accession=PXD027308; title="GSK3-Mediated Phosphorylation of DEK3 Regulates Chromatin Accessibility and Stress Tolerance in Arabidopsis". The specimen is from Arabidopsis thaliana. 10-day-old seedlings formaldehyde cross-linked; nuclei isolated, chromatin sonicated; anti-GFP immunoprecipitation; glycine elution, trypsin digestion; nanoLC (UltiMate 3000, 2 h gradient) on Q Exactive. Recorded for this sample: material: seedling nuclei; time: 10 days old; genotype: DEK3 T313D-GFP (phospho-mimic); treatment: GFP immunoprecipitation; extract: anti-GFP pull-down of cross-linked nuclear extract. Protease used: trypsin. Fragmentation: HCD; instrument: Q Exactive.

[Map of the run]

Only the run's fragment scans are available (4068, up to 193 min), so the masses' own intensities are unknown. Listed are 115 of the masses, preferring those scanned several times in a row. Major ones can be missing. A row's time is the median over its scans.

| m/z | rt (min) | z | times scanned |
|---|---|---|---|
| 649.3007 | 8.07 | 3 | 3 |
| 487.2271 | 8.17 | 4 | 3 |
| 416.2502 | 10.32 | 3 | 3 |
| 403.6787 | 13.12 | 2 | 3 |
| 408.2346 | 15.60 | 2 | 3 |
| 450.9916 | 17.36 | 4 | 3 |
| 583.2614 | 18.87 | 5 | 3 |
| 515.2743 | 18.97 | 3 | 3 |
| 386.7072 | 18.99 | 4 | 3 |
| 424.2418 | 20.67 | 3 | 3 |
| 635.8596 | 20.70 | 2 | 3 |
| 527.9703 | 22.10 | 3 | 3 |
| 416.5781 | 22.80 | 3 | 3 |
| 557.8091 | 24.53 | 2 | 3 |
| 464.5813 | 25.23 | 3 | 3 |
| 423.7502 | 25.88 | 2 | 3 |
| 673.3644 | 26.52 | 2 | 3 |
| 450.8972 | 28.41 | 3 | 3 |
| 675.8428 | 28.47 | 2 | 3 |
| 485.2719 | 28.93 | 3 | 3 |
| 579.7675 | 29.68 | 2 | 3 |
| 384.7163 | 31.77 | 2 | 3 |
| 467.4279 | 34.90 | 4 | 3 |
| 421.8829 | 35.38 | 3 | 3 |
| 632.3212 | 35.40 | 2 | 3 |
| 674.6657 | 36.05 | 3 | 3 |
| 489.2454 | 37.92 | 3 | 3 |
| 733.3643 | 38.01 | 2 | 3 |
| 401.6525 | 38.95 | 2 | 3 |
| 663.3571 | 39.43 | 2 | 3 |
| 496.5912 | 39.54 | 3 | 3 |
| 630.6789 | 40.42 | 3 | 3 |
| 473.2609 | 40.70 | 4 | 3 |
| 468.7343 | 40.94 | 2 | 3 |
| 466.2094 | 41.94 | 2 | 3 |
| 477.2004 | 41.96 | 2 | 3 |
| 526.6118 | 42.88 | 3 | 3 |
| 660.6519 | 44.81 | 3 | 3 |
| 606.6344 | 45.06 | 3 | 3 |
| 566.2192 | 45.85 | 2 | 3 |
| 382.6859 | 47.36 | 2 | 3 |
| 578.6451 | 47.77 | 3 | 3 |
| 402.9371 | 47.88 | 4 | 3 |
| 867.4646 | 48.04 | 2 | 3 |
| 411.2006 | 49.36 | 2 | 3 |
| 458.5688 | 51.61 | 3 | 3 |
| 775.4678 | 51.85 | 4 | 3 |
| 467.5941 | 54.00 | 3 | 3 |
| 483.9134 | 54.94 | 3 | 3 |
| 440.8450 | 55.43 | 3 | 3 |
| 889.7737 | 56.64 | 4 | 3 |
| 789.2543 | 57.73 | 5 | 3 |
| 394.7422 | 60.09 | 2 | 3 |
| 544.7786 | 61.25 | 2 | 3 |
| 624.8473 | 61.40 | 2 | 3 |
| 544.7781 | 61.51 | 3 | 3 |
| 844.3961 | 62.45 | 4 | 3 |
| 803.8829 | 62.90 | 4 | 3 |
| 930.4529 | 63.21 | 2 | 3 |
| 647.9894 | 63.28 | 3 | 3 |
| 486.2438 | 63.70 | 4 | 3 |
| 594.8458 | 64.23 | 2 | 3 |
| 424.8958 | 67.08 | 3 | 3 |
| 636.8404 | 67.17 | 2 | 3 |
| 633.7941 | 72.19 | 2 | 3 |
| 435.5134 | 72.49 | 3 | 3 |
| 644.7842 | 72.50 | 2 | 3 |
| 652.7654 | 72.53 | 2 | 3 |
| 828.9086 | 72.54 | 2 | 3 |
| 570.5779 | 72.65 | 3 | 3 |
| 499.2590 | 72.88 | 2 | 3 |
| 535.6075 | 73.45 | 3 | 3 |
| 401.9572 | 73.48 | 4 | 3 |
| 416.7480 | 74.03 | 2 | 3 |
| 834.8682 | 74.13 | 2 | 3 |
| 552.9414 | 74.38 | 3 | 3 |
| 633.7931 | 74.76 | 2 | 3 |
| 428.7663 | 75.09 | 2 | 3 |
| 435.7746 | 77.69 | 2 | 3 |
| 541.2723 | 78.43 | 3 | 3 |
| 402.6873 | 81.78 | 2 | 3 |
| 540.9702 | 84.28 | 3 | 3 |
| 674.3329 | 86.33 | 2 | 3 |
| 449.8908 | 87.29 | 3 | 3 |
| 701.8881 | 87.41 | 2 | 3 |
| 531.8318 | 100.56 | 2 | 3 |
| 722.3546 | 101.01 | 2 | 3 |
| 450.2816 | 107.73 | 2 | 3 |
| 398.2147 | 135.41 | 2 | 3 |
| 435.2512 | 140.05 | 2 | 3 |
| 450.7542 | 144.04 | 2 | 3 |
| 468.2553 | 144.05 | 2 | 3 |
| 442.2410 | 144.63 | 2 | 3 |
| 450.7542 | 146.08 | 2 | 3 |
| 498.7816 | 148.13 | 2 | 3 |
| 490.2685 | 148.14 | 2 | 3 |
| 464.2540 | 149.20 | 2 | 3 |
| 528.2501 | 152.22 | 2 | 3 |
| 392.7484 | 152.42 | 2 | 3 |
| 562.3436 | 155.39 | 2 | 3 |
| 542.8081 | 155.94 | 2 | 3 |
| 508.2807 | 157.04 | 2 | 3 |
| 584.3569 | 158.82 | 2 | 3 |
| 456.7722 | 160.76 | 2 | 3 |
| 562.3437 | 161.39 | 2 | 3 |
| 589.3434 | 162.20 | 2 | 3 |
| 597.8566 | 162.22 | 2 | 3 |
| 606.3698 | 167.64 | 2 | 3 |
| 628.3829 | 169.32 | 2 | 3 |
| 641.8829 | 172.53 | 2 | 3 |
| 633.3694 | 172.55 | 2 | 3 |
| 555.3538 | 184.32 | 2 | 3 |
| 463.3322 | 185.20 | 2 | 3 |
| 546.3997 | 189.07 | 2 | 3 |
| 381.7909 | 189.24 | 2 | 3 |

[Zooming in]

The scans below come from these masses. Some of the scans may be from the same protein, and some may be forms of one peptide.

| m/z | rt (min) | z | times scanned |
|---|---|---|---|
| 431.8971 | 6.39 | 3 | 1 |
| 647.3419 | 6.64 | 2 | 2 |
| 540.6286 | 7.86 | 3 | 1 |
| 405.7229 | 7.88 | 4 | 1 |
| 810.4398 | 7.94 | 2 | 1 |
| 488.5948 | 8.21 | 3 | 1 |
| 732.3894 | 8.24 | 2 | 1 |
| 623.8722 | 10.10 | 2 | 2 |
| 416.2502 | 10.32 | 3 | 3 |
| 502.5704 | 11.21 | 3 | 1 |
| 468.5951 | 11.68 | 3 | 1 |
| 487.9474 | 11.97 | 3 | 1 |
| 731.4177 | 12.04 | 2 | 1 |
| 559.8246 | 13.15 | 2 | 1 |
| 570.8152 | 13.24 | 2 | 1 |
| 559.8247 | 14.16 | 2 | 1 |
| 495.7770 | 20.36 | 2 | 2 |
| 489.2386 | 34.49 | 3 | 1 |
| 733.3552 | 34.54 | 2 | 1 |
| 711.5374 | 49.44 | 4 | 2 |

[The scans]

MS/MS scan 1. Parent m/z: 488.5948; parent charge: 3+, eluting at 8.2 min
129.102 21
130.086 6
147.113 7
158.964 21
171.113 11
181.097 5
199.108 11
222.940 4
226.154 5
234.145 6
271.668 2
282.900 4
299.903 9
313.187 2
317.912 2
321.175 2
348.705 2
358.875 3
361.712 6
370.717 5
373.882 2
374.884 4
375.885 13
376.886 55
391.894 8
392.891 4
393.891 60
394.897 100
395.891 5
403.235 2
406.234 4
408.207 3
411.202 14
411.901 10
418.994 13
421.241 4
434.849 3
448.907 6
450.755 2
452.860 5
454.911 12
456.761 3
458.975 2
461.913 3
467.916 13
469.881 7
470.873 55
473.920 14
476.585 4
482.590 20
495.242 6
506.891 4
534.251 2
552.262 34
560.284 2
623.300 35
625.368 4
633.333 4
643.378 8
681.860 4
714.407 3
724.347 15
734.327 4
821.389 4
Rank 1: TPKKTSPTAGSSSSK
ID confidence: 99%
From: DEK domain-containing chromatin-associated protein 3 (DEK3, Q9SUA1)
Fragment matches: 147.113: y1; 234.145: y2; 321.175: y3; 408.207: y4; 495.242: y5; 552.262: y6; 623.300: y7; 724.347: y8; 821.389: y9; 411.202: y9++; 633.333: y13++; 681.860: y14++; 454.911: y14+++; 199.108: b2; 643.378: b6; 370.717: b7++; 421.241: b8++; 456.761: b9++; 129.102: y1-H2O; 130.086: y1-NH3; 534.251: y6-H2O; 560.284: y12-H2O++; 181.097: b2-H2O; 625.368: b6-H2O; 313.187: b6-H2O++; 361.712: b7-H2O++; 171.113: a2; 482.590: prec-H2O+++

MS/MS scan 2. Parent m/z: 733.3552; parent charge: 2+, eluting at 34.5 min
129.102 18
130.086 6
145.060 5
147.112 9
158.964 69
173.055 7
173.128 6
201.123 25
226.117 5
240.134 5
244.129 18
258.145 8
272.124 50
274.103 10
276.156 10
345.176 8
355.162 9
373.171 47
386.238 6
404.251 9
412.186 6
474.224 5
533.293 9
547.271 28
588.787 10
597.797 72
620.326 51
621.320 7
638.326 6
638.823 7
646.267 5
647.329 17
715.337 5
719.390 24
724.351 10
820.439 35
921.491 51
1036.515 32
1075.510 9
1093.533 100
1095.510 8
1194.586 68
Rank 1: GDVTGDTTVSEKEK
ID confidence: 99%
From: DEK domain-containing chromatin-associated protein 3 (DEK3, Q9SUA1)
Fragment matches: 147.112: y1; 276.156: y2; 404.251: y3; 533.293: y4; 620.326: y5; 719.390: y6; 820.439: y7; 921.491: y8; 1036.515: y9; 1093.533: y10; 547.271: y10++; 1194.586: y11; 597.797: y11++; 647.329: y12++; 173.055: b2; 272.124: b3; 373.171: b4; 646.267: b7; 129.102: y1-H2O; 130.086: y1-NH3; 258.145: y2-H2O; 386.238: y3-H2O; 588.787: y11-H2O++; 638.326: y12-H2O++; 638.823: y12-NH3++; 355.162: b4-H2O; 412.186: b5-H2O; 145.060: a2; 244.129: a3; 345.176: a4; 724.351: prec-H2O++; 173.128: int. VT-CO; 201.123: int. VT; 274.103: int. TGD

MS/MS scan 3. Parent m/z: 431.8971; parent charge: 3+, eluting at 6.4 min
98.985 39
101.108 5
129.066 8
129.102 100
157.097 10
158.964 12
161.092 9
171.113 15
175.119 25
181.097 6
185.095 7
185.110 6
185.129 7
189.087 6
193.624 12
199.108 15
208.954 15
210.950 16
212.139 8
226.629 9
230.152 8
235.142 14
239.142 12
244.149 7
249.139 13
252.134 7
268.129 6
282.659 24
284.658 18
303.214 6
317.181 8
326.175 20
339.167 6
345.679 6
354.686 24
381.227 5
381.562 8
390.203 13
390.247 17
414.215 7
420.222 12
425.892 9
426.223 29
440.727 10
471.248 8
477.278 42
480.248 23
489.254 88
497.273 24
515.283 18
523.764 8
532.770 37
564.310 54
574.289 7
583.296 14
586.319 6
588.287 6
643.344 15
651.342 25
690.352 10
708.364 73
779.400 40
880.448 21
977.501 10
Rank 1: KTSPTAGSSSSKR
ID confidence: 99%
From: DEK domain-containing chromatin-associated protein 3 (DEK3, Q9SUA1)
Fragment matches: 175.119: y1; 303.214: y2; 390.247: y3; 477.278: y4; 239.142: y4++; 564.310: y5; 282.659: y5++; 651.342: y6; 326.175: y6++; 708.364: y7; 354.686: y7++; 779.400: y8; 390.203: y8++; 880.448: y9; 440.727: y9++; 977.501: y10; 489.254: y10++; 532.770: y11++; 583.296: y12++; 230.152: b2; 317.181: b3; 515.283: b5; 586.319: b6; 643.344: b7; 690.352: y7-H2O; 345.679: y7-H2O++; 480.248: y10-H2O++; 523.764: y11-H2O++; 574.289: y12-H2O++; 212.139: b2-H2O; 199.108: b4-NH3++; 497.273: b5-H2O; 249.139: b5-H2O++; 284.658: b6-H2O++; 101.108: a1; 425.892: prec-H2O+++; 426.223: prec-NH3+++; 129.066: int. AG; 161.092: int. TS-CO; 189.087: int. TS

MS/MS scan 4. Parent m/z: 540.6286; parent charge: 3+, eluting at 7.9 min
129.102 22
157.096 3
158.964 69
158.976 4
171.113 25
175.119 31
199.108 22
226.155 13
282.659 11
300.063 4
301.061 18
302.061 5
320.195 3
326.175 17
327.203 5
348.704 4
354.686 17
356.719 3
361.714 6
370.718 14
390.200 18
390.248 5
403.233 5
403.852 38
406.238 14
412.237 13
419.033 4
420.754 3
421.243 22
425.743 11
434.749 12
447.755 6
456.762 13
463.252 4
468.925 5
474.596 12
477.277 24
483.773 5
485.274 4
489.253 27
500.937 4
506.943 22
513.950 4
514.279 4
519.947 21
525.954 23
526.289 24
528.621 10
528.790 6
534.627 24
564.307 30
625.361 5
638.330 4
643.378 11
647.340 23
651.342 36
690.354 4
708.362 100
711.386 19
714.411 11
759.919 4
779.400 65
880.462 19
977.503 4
Relative to scan 1, this peptide measures about 156.10 Da heavier. Recurring here: that scan's b2, b6, b7++, b8++ and b9++. Moved by the same mass: scan 1's y2 to 390.248 (y3 here), y3 to 477.277 (y4 here), y4 to 564.307 (y5 here), y5 to 651.342 (y6 here), y6 to 708.362 (y7 here).
Rank 1: TPKKTSPTAGSSSSKR
ID confidence: 99%
From: DEK domain-containing chromatin-associated protein 3 (DEK3, Q9SUA1)
Fragment matches: 175.119: y1; 390.248: y3; 477.277: y4; 564.307: y5; 282.659: y5++; 651.342: y6; 326.175: y6++; 708.362: y7; 354.686: y7++; 779.400: y8; 390.200: y8++; 977.503: y10; 489.253: y10++; 647.340: y13++; 711.386: y14++; 474.596: y14+++; 759.919: y15++; 506.943: y15+++; 199.108: b2; 327.203: b3; 643.378: b6; 370.718: b7++; 421.243: b8++; 456.762: b9++; 485.274: b10++; 528.790: b11++; 690.354: y7-H2O; 638.330: y13-H2O++; 625.361: b6-H2O; 361.714: b7-H2O++; 412.237: b8-H2O++; 447.755: b9-H2O++; 171.113: a2; 534.627: prec-H2O+++; 226.155: int. PK

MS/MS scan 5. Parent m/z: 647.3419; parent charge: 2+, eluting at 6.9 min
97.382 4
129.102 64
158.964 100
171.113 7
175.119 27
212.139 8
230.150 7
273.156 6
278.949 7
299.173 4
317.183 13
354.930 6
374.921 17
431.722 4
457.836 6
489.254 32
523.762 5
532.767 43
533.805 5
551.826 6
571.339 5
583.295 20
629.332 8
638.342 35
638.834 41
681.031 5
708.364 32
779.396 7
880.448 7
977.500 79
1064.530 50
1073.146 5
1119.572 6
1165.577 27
The same neutral mass as scan 3, at another charge. Shared peaks include scan 3's y1, y7, y8, y9, y10, y10++, y11++ and y12++.
Rank 1: KTSPTAGSSSSKR
ID confidence: 99%
From: DEK domain-containing chromatin-associated protein 3 (DEK3, Q9SUA1)
Fragment matches: 175.119: y1; 708.364: y7; 779.396: y8; 880.448: y9; 977.500: y10; 489.254: y10++; 1064.530: y11; 532.767: y11++; 1165.577: y12; 583.295: y12++; 230.150: b2; 317.183: b3; 1119.572: b12; 431.722: y9-H2O++; 523.762: y11-H2O++; 212.139: b2-H2O; 299.173: b3-H2O; 638.342: prec-H2O++; 638.834: prec-NH3++

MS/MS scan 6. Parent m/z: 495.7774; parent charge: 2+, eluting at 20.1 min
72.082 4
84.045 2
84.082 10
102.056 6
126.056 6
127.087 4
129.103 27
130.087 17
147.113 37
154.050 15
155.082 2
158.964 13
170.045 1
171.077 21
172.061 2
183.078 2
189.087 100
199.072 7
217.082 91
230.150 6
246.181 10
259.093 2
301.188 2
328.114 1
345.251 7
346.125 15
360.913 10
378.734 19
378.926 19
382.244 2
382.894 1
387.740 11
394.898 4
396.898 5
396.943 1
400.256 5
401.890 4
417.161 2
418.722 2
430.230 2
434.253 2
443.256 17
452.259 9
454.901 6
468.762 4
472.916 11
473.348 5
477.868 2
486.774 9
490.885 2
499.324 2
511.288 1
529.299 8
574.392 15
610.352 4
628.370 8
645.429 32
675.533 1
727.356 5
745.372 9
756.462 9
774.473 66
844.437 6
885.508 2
Rank 1: SEEATKVVK
ID confidence: 99%
From: DEK domain-containing chromatin-associated protein 3 (DEK3, Q9SUA1)
Fragment matches: 147.113: y1; 246.181: y2; 345.251: y3; 473.348: y4; 574.392: y5; 645.429: y6; 774.473: y7; 387.740: y7++; 452.259: y8++; 217.082: b2; 346.125: b3; 417.161: b4; 745.372: b7; 844.437: b8; 129.103: y1-H2O; 130.087: y1-NH3; 756.462: y7-H2O; 378.734: y7-H2O++; 885.508: y8-H2O; 443.256: y8-H2O++; 199.072: b2-H2O; 328.114: b3-H2O; 727.356: b7-H2O; 189.087: a2; 486.774: prec-H2O++; 230.150: int. TK; 259.093: int. EE; 301.188: int. ATK; 400.256: int. ATKV; 430.230: int. EATK; 72.082: imm. V; 84.045: imm. E-H2O; 84.082: imm. K-NH3; 102.056: imm. E

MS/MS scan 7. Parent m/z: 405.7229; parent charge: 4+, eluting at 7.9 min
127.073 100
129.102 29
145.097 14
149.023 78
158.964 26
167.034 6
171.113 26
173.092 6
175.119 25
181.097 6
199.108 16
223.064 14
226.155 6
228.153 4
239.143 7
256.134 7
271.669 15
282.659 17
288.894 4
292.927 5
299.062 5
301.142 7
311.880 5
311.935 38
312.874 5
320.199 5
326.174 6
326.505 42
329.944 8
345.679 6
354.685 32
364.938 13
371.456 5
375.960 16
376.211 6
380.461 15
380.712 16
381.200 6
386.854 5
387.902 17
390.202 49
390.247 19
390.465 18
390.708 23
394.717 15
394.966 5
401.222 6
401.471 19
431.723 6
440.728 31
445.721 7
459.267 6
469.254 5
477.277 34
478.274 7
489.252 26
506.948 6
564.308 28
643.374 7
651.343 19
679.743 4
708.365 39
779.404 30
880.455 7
Same neutral mass as scan 4, at another charge and at about the same time. Recurring here: scan 4's y6, y6++, y7, y7++, y8, y8++, y10++ and y15+++.
Rank 1: TPKKTSPTAGSSSSKR
ID confidence: 99%
From: DEK domain-containing chromatin-associated protein 3 (DEK3, Q9SUA1)
Fragment matches: 175.119: y1; 390.247: y3; 477.277: y4; 239.143: y4++; 564.308: y5; 282.659: y5++; 651.343: y6; 326.174: y6++; 708.365: y7; 354.685: y7++; 779.404: y8; 390.202: y8++; 880.455: y9; 440.728: y9++; 489.252: y10++; 326.505: y10+++; 506.948: y15+++; 380.461: y15++++; 199.108: b2; 228.153: b4++; 643.374: b6; 459.267: y4-H2O; 345.679: y7-H2O++; 381.200: y8-H2O++; 431.723: y9-H2O++; 181.097: b2-H2O; 171.113: a2; 401.222: prec-H2O++++; 401.471: prec-NH3++++; 145.097: int. TA-CO; 173.092: int. TA; 226.155: int. PK; 380.712: y15++++ M+1

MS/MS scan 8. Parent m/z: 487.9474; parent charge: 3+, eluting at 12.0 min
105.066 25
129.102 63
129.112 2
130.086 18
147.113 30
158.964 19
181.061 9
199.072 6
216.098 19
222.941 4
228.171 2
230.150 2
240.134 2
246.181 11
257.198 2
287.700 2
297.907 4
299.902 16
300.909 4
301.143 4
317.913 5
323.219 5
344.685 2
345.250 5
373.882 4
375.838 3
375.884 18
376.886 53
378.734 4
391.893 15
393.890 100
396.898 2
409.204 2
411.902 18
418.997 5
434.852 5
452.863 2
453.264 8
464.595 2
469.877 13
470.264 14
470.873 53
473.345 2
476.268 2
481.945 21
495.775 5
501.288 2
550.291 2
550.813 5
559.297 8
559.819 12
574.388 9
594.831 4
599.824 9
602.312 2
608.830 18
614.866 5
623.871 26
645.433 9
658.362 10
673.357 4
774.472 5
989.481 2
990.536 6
Relative to scan 6, the neutral mass is about 471.28 Da heavier. Shared peaks include scan 6's y1, y2, y3, y4, y5, y6 and y7.
Rank 1: SQKKSEEATKVVK
ID confidence: 99%
From: DEK domain-containing chromatin-associated protein 3 (DEK3, Q9SUA1)
Fragment matches: 147.113: y1; 246.181: y2; 345.250: y3; 473.345: y4; 574.388: y5; 287.700: y5++; 645.433: y6; 323.219: y6++; 774.472: y7; 990.536: y9; 495.775: y9++; 559.819: y10++; 623.871: y11++; 216.098: b2; 344.685: b6++; 409.204: b7++; 989.481: b9; 559.297: b10++; 608.830: b11++; 658.362: b12++; 129.102: y1-H2O; 130.086: y1-NH3; 228.171: y2-H2O; 378.734: y7-H2O++; 550.813: y10-H2O++; 614.866: y11-H2O++; 199.072: b2-NH3; 550.291: b10-H2O++; 599.824: b11-H2O++; 481.945: prec-H2O+++

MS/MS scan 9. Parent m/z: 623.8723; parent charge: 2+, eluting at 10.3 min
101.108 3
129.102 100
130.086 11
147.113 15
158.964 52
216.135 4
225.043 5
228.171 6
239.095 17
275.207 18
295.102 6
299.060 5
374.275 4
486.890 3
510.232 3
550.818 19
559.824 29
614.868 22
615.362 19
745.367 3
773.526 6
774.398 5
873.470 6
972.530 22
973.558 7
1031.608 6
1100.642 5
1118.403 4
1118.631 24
Rank 1: KSEEATKVVKK
ID confidence: 99%
From: DEK domain-containing chromatin-associated protein 3 (DEK3, Q9SUA1)
Fragment matches: 147.113: y1; 275.207: y2; 374.275: y3; 773.526: y7; 1031.608: y9; 1118.631: y10; 559.824: y10++; 216.135: b2; 774.398: b7; 873.470: b8; 972.530: b9; 1100.642: b10; 550.818: b10++; 129.102: y1-H2O; 130.086: y1-NH3; 101.108: a1; 614.868: prec-H2O++; 615.362: prec-NH3++; 228.171: int. KV

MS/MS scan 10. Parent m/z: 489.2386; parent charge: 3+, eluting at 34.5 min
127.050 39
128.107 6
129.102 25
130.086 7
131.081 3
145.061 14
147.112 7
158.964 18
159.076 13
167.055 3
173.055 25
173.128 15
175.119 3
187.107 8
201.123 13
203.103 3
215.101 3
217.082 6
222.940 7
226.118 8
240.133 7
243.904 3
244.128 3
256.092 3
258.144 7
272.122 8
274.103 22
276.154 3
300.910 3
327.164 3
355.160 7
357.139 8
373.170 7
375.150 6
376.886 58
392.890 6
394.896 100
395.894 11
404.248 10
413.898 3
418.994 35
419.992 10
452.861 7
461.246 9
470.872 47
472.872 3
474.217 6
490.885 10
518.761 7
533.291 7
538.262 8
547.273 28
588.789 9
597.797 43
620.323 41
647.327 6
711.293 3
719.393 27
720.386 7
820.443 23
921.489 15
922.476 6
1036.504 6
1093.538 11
The same neutral mass as scan 2, in a different charge state and at about the same time. Recurring here: scan 2's y6, y7, y8, y9, y10, y10++, y11++ and y12++.
Rank 1: GDVTGDTTVSEKEK
ID confidence: 99%
From: DEK domain-containing chromatin-associated protein 3 (DEK3, Q9SUA1)
Fragment matches: 147.112: y1; 276.154: y2; 404.248: y3; 533.291: y4; 620.323: y5; 719.393: y6; 820.443: y7; 921.489: y8; 461.246: y8++; 1036.504: y9; 518.761: y9++; 1093.538: y10; 547.273: y10++; 597.797: y11++; 647.327: y12++; 173.055: b2; 272.122: b3; 373.170: b4; 129.102: y1-H2O; 130.086: y1-NH3; 258.144: y2-H2O; 538.262: y10-H2O++; 588.789: y11-H2O++; 355.160: b4-H2O; 145.061: a2; 244.128: a3; 256.092: int. TGD-H2O; 274.103: int. TGD; 375.150: int. TGDT; 474.217: int. SEKE

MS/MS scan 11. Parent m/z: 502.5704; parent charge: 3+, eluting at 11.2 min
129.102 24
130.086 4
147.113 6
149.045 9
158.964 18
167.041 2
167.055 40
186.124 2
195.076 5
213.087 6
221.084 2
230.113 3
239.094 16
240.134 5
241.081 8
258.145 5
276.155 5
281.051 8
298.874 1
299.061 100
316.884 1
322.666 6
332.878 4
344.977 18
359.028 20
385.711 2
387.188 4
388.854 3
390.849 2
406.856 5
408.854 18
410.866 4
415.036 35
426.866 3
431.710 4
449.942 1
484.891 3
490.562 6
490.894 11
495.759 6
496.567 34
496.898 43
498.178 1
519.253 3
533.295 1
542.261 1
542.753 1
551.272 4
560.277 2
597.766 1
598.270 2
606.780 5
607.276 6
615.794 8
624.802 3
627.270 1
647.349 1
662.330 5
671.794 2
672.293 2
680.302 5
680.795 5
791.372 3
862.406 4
Rank 1: QEEEKAEEKEEK
ID confidence: 99%
From: DEK domain-containing chromatin-associated protein 3 (DEK3, Q9SUA1)
Fragment matches: 147.113: y1; 276.155: y2; 533.295: y4; 662.330: y5; 791.372: y6; 862.406: y7; 431.710: y7++; 495.759: y8++; 560.277: y9++; 624.802: y10++; 680.302: b11++; 129.102: y1-H2O; 130.086: y1-NH3; 258.145: y2-H2O; 387.188: y3-H2O; 322.666: y5-H2O++; 551.272: y9-H2O++; 615.794: y10-H2O++; 241.081: b2-NH3; 498.178: b4-H2O; 627.270: b5-NH3; 542.261: b9-H2O++; 542.753: b9-NH3++; 606.780: b10-H2O++; 607.276: b10-NH3++; 671.794: b11-NH3++; 230.113: a2; 496.567: prec-H2O+++; 496.898: prec-NH3+++; 672.293: b11-NH3++ M+1

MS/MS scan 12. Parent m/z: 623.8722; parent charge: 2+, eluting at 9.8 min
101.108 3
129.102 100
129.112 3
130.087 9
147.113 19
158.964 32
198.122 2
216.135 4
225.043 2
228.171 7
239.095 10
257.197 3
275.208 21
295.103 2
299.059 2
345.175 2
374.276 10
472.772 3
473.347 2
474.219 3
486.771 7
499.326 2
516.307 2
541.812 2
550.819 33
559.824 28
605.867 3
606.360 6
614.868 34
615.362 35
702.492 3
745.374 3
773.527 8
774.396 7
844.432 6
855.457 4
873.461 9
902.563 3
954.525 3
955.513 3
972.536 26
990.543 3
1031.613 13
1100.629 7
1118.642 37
The same precursor as scan 9. Shared peaks include scan 9's b10++, y1, y2, y3, y7, y9, y10 and y10++.
Rank 1: KSEEATKVVKK
ID confidence: 99%
From: DEK domain-containing chromatin-associated protein 3 (DEK3, Q9SUA1)
Fragment matches: 147.113: y1; 275.208: y2; 374.276: y3; 473.347: y4; 702.492: y6; 773.527: y7; 902.563: y8; 1031.613: y9; 516.307: y9++; 1118.642: y10; 559.824: y10++; 216.135: b2; 345.175: b3; 474.219: b4; 774.396: b7; 873.461: b8; 972.536: b9; 486.771: b9++; 1100.629: b10; 550.819: b10++; 129.102: y1-H2O; 130.087: y1-NH3; 257.197: y2-H2O; 198.122: b2-H2O; 855.457: b8-H2O; 954.525: b9-H2O; 955.513: b9-NH3; 541.812: b10-H2O++; 101.108: a1; 614.868: prec-H2O++; 615.362: prec-NH3++; 228.171: int. KV

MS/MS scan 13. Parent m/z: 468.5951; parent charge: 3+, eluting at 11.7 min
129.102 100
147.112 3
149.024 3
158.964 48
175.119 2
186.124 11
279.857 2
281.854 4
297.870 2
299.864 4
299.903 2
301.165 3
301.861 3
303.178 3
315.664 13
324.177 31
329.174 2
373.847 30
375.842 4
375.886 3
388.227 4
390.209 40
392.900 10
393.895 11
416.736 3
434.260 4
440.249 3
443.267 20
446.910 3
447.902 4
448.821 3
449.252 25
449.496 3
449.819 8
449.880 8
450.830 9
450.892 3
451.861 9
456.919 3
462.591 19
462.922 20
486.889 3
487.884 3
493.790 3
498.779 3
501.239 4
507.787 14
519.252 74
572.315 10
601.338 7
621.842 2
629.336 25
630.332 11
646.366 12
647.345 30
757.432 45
Rank 1: GSRLSAGKKESAGR
ID confidence: 99%
From: DEK domain-containing chromatin-associated protein 3 (DEK3, Q9SUA1)
Fragment matches: 175.119: y1; 303.178: y3; 390.209: y4; 519.252: y5; 647.345: y6; 324.177: y6++; 388.227: y7++; 416.736: y8++; 301.165: b3; 572.315: b6; 629.336: b7; 757.432: b8; 443.267: b9++; 507.787: b10++; 501.239: y5-H2O; 315.664: y6-NH3++; 434.260: b9-H2O++; 498.779: b10-H2O++; 601.338: a7; 462.591: prec-H2O+++; 462.922: prec-NH3+++; 186.124: int. GK

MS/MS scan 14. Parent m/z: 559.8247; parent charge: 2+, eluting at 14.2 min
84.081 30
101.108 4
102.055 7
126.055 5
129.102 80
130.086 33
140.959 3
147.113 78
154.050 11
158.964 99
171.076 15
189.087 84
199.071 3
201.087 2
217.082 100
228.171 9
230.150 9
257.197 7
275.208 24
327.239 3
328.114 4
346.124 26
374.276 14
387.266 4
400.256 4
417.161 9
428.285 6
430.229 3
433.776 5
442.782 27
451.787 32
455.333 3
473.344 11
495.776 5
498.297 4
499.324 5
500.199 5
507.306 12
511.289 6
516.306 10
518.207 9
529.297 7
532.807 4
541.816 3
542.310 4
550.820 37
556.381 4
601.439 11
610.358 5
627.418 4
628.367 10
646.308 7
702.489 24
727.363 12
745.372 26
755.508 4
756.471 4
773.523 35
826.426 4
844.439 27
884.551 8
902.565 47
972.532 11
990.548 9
Against scan 6, the neutral mass is about 128.09 Da heavier. The peaks in common include that scan's b2, b3, b4, b7, b8 and y1. Shifted by that mass: that scan's y2 to 374.276 (y3 here), y3 to 473.344 (y4 here), y4 to 601.439 (y5 here), y5 to 702.489 (y6 here), y6 to 773.523 (y7 here).
Rank 1: SEEATKVVKK
ID confidence: 99%
From: DEK domain-containing chromatin-associated protein 3 (DEK3, Q9SUA1)
Fragment matches: 147.113: y1; 275.208: y2; 374.276: y3; 473.344: y4; 601.439: y5; 702.489: y6; 773.523: y7; 387.266: y7++; 902.565: y8; 451.787: y8++; 516.306: y9++; 217.082: b2; 346.124: b3; 417.161: b4; 518.207: b5; 646.308: b6; 745.372: b7; 844.439: b8; 972.532: b9; 129.102: y1-H2O; 130.086: y1-NH3; 257.197: y2-H2O; 455.333: y4-H2O; 755.508: y7-H2O; 884.551: y8-H2O; 442.782: y8-H2O++; 507.306: y9-H2O++; 199.071: b2-H2O; 328.114: b3-H2O; 500.199: b5-H2O; 727.363: b7-H2O; 826.426: b8-H2O; 189.087: a2; 550.820: prec-H2O++; 201.087: int. EA; 228.171: int. KV; 230.150: int. TK; 327.239: int. KVV; 400.256: int. ATKV; 428.285: int. TKVV; 430.229: int. EATK; 84.081: imm. K-NH3; 101.108: imm. K; 102.055: imm. E

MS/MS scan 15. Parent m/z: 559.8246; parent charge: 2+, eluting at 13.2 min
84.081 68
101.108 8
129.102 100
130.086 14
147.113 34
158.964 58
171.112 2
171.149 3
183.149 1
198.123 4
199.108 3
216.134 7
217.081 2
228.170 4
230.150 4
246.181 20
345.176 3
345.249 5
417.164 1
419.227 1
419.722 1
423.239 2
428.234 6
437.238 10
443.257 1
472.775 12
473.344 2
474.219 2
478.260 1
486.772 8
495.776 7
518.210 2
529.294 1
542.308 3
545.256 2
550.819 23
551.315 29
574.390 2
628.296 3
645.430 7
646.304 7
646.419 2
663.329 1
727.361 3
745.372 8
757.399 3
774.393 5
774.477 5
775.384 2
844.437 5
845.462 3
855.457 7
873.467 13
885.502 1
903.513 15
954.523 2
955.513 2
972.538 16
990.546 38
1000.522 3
Relative to scan 6, this peptide measures about 128.09 Da heavier. Shared peaks include scan 6's y1, y2, y3, y4, y5, y6 and y7. Shifted by that mass: that scan's b2 to 345.176 (b3 here), b3 to 474.219 (b4 here), b4 to 545.256 (b5 here), b7 to 873.467 (b8 here), b8 to 972.538 (b9 here).
Rank 1: KSEEATKVVK
ID confidence: 99%
From: DEK domain-containing chromatin-associated protein 3 (DEK3, Q9SUA1)
Fragment matches: 147.113: y1; 246.181: y2; 345.249: y3; 473.344: y4; 574.390: y5; 645.430: y6; 774.477: y7; 903.513: y8; 990.546: y9; 495.776: y9++; 216.134: b2; 345.176: b3; 474.219: b4; 545.256: b5; 646.304: b6; 774.393: b7; 873.467: b8; 437.238: b8++; 972.538: b9; 486.772: b9++; 129.102: y1-H2O; 130.086: y1-NH3; 228.170: y2-H2O; 885.502: y8-H2O; 443.257: y8-H2O++; 198.123: b2-H2O; 199.108: b2-NH3; 628.296: b6-H2O; 855.457: b8-H2O; 428.234: b8-H2O++; 954.523: b9-H2O; 955.513: b9-NH3; 478.260: b9-NH3++; 101.108: a1; 550.819: prec-H2O++; 551.315: prec-NH3++; 217.081: int. SE; 230.150: int. TK; 417.164: int. SEEA; 84.081: imm. K-NH3

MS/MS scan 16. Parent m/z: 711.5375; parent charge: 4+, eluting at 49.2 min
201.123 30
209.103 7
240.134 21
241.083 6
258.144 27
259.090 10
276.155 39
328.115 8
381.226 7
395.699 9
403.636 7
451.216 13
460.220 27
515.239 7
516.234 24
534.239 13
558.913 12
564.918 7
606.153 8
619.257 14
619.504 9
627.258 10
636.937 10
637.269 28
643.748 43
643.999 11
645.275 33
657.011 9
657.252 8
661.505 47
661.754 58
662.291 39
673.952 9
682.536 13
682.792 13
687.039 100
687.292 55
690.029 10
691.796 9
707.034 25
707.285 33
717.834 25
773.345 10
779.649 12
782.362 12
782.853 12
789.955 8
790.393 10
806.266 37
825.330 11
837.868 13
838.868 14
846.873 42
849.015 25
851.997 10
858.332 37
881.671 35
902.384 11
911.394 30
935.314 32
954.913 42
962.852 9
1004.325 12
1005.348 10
Rank 1: SLAHS(+79.97)DDESEEEKEEEEKQEEEK
ID confidence: 85%
Runners-up: S(+79.97)LAHSDDESEEEKEEEEKQEEEK (10%)
From: DEK domain-containing chromatin-associated protein 3 (DEK3, Q9SUA1)
Fragment matches, taking the likeliest candidate: 276.155: y2; 534.239: y4; 662.291: y5; 790.393: y6; 395.699: y6++; 460.220: y7++; 717.834: y11++; 782.362: y12++; 846.873: y13++; 564.918: y13+++; 911.394: y14++; 954.913: y15++; 636.937: y15+++; 643.748: y20++++; 881.671: y21+++; 661.505: y21++++; 201.123: b2; 806.266: b7; 403.636: b7++; 935.314: b8; 962.852: b16++; 258.144: y2-H2O; 516.234: y4-H2O; 645.275: y5-NH3; 451.216: y7-H2O++; 773.345: y12-H2O++; 837.868: y13-H2O++; 902.384: y14-H2O++; 1004.325: b9-H2O; 687.039: prec-H3PO4++++; 707.034: prec-H2O++++; 707.285: prec-NH3++++; 209.103: int. AH; 241.083: int. EE-H2O; 259.090: int. EE; 643.999: y20++++ M+1; 661.754: y21++++ M+1; 687.292: prec-H3PO4++++ M+1

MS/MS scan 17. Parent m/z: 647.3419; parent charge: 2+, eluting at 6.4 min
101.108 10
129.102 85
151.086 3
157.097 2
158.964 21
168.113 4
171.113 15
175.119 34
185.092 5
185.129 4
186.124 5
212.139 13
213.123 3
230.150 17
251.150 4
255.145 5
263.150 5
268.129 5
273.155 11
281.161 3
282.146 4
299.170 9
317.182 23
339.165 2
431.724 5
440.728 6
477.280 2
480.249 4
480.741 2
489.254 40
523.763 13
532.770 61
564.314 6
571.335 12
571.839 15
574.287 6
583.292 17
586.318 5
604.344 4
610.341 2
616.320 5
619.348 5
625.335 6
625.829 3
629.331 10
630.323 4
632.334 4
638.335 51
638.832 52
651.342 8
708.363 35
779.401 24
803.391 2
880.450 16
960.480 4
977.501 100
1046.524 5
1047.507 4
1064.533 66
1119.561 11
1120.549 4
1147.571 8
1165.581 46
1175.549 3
The same precursor as scan 5. Recurring here: that scan's y8, y9, y10, y10++, y11, y11++, y12 and y12++.
Rank 1: KTSPTAGSSSSKR
ID confidence: 99%
From: DEK domain-containing chromatin-associated protein 3 (DEK3, Q9SUA1)
Fragment matches: 175.119: y1; 477.280: y4; 564.314: y5; 651.342: y6; 708.363: y7; 779.401: y8; 880.450: y9; 440.728: y9++; 977.501: y10; 489.254: y10++; 1064.533: y11; 532.770: y11++; 1165.581: y12; 583.292: y12++; 230.150: b2; 317.182: b3; 586.318: b6; 1119.561: b12; 431.724: y9-H2O++; 960.480: y10-NH3; 480.249: y10-H2O++; 480.741: y10-NH3++; 1046.524: y11-H2O; 1047.507: y11-NH3; 523.763: y11-H2O++; 1147.571: y12-H2O; 574.287: y12-H2O++; 212.139: b2-H2O; 213.123: b2-NH3; 299.170: b3-H2O; 625.335: b7-H2O; 101.108: a1; 638.335: prec-H2O++; 638.832: prec-NH3++; 157.097: int. SP-CO; 185.092: int. SP

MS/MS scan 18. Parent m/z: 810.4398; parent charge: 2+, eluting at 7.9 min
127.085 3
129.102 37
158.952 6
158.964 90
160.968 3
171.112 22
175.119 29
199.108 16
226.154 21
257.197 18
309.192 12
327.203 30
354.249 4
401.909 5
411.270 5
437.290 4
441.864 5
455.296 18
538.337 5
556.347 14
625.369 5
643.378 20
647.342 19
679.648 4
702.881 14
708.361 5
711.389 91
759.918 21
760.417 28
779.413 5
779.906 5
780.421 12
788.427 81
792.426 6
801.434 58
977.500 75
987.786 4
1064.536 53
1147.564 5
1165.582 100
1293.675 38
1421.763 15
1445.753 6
Same neutral mass as scan 4, at another charge and at about the same time. Shared peaks include scan 4's b3, b6, y1, y7, y10, y13++, y14++ and y15++.
Rank 1: TPKKTSPTAGSSSSKR
ID confidence: 99%
From: DEK domain-containing chromatin-associated protein 3 (DEK3, Q9SUA1)
Fragment matches: 175.119: y1; 708.361: y7; 977.500: y10; 1064.536: y11; 1165.582: y12; 1293.675: y13; 647.342: y13++; 1421.763: y14; 711.389: y14++; 759.918: y15++; 199.108: b2; 327.203: b3; 455.296: b4; 556.347: b5; 643.378: b6; 1445.753: b15; 1147.564: y12-H2O; 702.881: y14-NH3++; 309.192: b3-H2O; 437.290: b4-H2O; 538.337: b5-H2O; 625.369: b6-H2O; 171.112: a2; 801.434: prec-H2O++; 226.154: int. PK; 257.197: int. KK; 354.249: int. PKK; 760.417: y15++ M+1

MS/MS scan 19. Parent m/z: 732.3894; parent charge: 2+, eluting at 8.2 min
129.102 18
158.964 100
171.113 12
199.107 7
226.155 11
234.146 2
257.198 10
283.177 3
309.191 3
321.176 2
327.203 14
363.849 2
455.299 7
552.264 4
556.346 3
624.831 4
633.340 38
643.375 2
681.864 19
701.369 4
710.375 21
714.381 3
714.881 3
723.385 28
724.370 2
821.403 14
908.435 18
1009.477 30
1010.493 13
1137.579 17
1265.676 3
The same neutral mass as scan 1, in a different charge state and at about the same time. The peaks in common include scan 1's b2, b6, y2, y3, y6, y9, y13++ and y14++.
Rank 1: TPKKTSPTAGSSSSK
ID confidence: 99%
From: DEK domain-containing chromatin-associated protein 3 (DEK3, Q9SUA1)
Fragment matches: 234.146: y2; 321.176: y3; 552.264: y6; 821.403: y9; 908.435: y10; 1009.477: y11; 1137.579: y12; 1265.676: y13; 633.340: y13++; 681.864: y14++; 199.107: b2; 327.203: b3; 455.299: b4; 556.346: b5; 643.375: b6; 129.102: y1-H2O; 624.831: y13-NH3++; 309.191: b3-H2O; 171.113: a2; 723.385: prec-H2O++; 226.155: int. PK; 257.198: int. KK

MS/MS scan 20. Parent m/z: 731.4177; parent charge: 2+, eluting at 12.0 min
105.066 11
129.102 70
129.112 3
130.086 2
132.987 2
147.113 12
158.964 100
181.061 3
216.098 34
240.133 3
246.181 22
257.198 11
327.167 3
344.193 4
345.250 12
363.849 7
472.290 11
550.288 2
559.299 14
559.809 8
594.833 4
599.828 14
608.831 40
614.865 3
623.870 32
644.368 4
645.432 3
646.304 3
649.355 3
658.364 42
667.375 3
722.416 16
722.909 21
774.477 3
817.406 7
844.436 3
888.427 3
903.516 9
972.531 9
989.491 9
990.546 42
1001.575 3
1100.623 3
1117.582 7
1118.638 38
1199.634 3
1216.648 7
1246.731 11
The same neutral mass as scan 8, at another charge and at about the same time. The peaks in common include scan 8's b12++, y1, y2, y3, y6, y7, y9 and y11++.
Rank 1: SQKKSEEATKVVK
ID confidence: 99%
From: DEK domain-containing chromatin-associated protein 3 (DEK3, Q9SUA1)
Fragment matches: 147.113: y1; 246.181: y2; 345.250: y3; 645.432: y6; 774.477: y7; 903.516: y8; 990.546: y9; 1118.638: y10; 1246.731: y11; 623.870: y11++; 216.098: b2; 344.193: b3; 472.290: b4; 817.406: b7; 989.491: b9; 1117.582: b10; 559.299: b10++; 1216.648: b11; 608.831: b11++; 658.364: b12++; 129.102: y1-H2O; 130.086: y1-NH3; 972.531: y9-H2O; 1100.623: y10-H2O; 614.865: y11-H2O++; 327.167: b3-NH3; 550.288: b10-H2O++; 1199.634: b11-NH3; 599.828: b11-H2O++; 649.355: b12-H2O++; 722.416: prec-H2O++; 722.909: prec-NH3++; 257.198: int. KK

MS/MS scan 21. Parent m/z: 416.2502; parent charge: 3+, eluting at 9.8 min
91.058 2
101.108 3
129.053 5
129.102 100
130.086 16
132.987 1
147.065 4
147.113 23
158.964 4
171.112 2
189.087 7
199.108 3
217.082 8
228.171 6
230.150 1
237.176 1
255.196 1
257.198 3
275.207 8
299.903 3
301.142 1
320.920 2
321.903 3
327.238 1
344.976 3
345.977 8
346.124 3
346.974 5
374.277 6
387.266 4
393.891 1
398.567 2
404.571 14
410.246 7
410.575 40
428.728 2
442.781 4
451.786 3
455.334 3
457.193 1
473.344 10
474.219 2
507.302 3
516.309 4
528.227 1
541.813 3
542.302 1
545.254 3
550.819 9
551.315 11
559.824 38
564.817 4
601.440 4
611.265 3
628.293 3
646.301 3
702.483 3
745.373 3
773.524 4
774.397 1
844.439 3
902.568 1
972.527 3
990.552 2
Same neutral mass as scan 12, at another charge and at about the same time. Recurring here: scan 12's y2, y3, y4, y6, y7, y8, y9++ and y10++.
Rank 1: KSEEATKVVKK
ID confidence: 99%
From: DEK domain-containing chromatin-associated protein 3 (DEK3, Q9SUA1)
Fragment matches: 147.113: y1; 275.207: y2; 374.277: y3; 473.344: y4; 237.176: y4++; 601.440: y5; 702.483: y6; 773.524: y7; 387.266: y7++; 902.568: y8; 451.786: y8++; 516.309: y9++; 559.824: y10++; 474.219: b4; 545.254: b5; 646.301: b6; 774.397: b7; 972.527: b9; 550.819: b10++; 129.102: y1-H2O; 130.086: y1-NH3; 257.198: y2-H2O; 455.334: y4-H2O; 442.781: y8-H2O++; 507.302: y9-H2O++; 551.315: y10-NH3++; 199.108: b2-NH3; 457.193: b4-NH3; 528.227: b5-NH3; 628.293: b6-H2O; 428.728: b8-NH3++; 541.813: b10-H2O++; 542.302: b10-NH3++; 101.108: a1; 410.246: prec-H2O+++; 410.575: prec-NH3+++; 189.087: int. SE-CO; 217.082: int. SE; 228.171: int. KV; 230.150: int. TK; 327.238: int. KVV; 346.124: int. SEE

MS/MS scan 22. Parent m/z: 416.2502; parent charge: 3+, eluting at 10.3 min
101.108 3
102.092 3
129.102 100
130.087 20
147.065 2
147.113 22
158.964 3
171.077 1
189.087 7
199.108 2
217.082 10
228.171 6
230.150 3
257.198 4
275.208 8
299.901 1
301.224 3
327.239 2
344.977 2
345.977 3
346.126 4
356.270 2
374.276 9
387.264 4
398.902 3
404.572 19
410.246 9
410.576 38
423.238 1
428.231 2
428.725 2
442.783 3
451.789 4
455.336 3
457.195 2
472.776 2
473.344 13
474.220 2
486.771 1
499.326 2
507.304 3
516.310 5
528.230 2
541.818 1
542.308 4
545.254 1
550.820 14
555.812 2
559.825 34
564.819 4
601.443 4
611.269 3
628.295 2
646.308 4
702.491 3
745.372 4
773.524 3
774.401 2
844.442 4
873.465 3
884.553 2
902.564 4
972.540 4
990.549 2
The same precursor as scan 21. Recurring here: scan 21's y5, y6, y7, y7++, y8, y8++, y9++ and y10++.
Rank 1: KSEEATKVVKK
ID confidence: 99%
From: DEK domain-containing chromatin-associated protein 3 (DEK3, Q9SUA1)
Fragment matches: 147.113: y1; 275.208: y2; 374.276: y3; 473.344: y4; 601.443: y5; 301.224: y5++; 702.491: y6; 773.524: y7; 387.264: y7++; 902.564: y8; 451.789: y8++; 516.310: y9++; 559.825: y10++; 474.220: b4; 545.254: b5; 646.308: b6; 774.401: b7; 873.465: b8; 972.540: b9; 486.771: b9++; 550.820: b10++; 129.102: y1-H2O; 130.087: y1-NH3; 257.198: y2-H2O; 455.336: y4-H2O; 884.553: y8-H2O; 442.783: y8-H2O++; 507.304: y9-H2O++; 199.108: b2-NH3; 457.195: b4-NH3; 528.230: b5-NH3; 628.295: b6-H2O; 428.231: b8-H2O++; 428.725: b8-NH3++; 541.818: b10-H2O++; 542.308: b10-NH3++; 101.108: a1; 410.246: prec-H2O+++; 410.576: prec-NH3+++; 189.087: int. SE-CO; 217.082: int. SE; 228.171: int. KV; 230.150: int. TK; 327.239: int. KVV; 346.126: int. SEE

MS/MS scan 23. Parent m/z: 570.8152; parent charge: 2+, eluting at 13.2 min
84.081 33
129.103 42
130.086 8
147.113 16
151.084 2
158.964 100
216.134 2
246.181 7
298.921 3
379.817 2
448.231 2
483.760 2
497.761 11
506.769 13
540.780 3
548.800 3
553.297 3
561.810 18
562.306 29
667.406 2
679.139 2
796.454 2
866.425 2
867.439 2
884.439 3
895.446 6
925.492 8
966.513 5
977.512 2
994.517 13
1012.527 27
Relative to scan 15, this peptide measures about 21.98 Da heavier. The peaks in common include that scan's b2, y1 and y2. Moved by the same mass, divided by the ion's charge: scan 15's b8 to 895.446, b8++ to 448.231, b9 to 994.517, b9++ to 497.761, y7 to 796.454.
Rank 1: KSEEATKVVK plus a sodium ion in place of a proton (+21.982 Da), site not determined
ID confidence: 90%
From: DEK domain-containing chromatin-associated protein 3 (DEK3, Q9SUA1)
Fragment matches: 147.113: y1; 246.181: y2; 796.454: y7; 925.492: y8; 1012.527: y9; 506.769: y9++; 216.134: b2; 895.446: b8; 448.231: b8++; 994.517: b9; 497.761: b9++; 129.103: y1-H2O; 130.086: y1-NH3; 561.810: prec-H2O++; 562.306: prec-NH3++; 84.081: imm. K-NH3

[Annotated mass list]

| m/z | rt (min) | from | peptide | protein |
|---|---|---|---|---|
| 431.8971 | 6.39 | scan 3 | KTSPTAGSSSSKR | DEK3 |
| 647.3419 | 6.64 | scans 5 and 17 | KTSPTAGSSSSKR | DEK3 |
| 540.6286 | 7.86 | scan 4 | TPKKTSPTAGSSSSKR | DEK3 |
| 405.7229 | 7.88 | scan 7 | TPKKTSPTAGSSSSKR | DEK3 |
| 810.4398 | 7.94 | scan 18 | TPKKTSPTAGSSSSKR | DEK3 |
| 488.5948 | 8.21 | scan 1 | TPKKTSPTAGSSSSK | DEK3 |
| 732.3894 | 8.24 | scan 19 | TPKKTSPTAGSSSSK | DEK3 |
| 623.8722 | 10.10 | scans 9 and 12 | KSEEATKVVKK | DEK3 |
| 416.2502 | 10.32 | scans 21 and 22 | KSEEATKVVKK | DEK3 |
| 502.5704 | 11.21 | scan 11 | QEEEKAEEKEEK | DEK3 |
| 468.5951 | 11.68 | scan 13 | GSRLSAGKKESAGR | DEK3 |
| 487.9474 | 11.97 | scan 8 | SQKKSEEATKVVK | DEK3 |
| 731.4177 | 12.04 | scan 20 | SQKKSEEATKVVK | DEK3 |
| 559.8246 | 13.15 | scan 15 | KSEEATKVVK | DEK3 |
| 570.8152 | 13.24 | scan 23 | KSEEATKVVK, carrying a sodium ion in place of a proton (+21.982 Da) at an undetermined site | DEK3 |
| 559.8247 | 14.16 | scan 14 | SEEATKVVKK | DEK3 |
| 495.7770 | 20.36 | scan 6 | SEEATKVVK | DEK3 |
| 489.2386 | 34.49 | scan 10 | GDVTGDTTVSEKEK | DEK3 |
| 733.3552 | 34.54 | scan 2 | GDVTGDTTVSEKEK | DEK3 |
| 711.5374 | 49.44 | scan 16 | SLAHS(+79.97)DDESEEEKEEEEKQEEEK (site uncertain) | DEK3 |

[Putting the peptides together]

- Scans 1, 2, 3, 4, 5, 6, 7, 8, 9, 10, 11, 12, 13, 14, 15, 16, 17, 18, 19, 20, 21, 22 and 23: 12 peptides of DEK domain-containing chromatin-associated protein 3 (DEK3, Q9SUA1). These scans cover residues 459-472, 482-497, 501-544 and 587-600 of its 763 residues.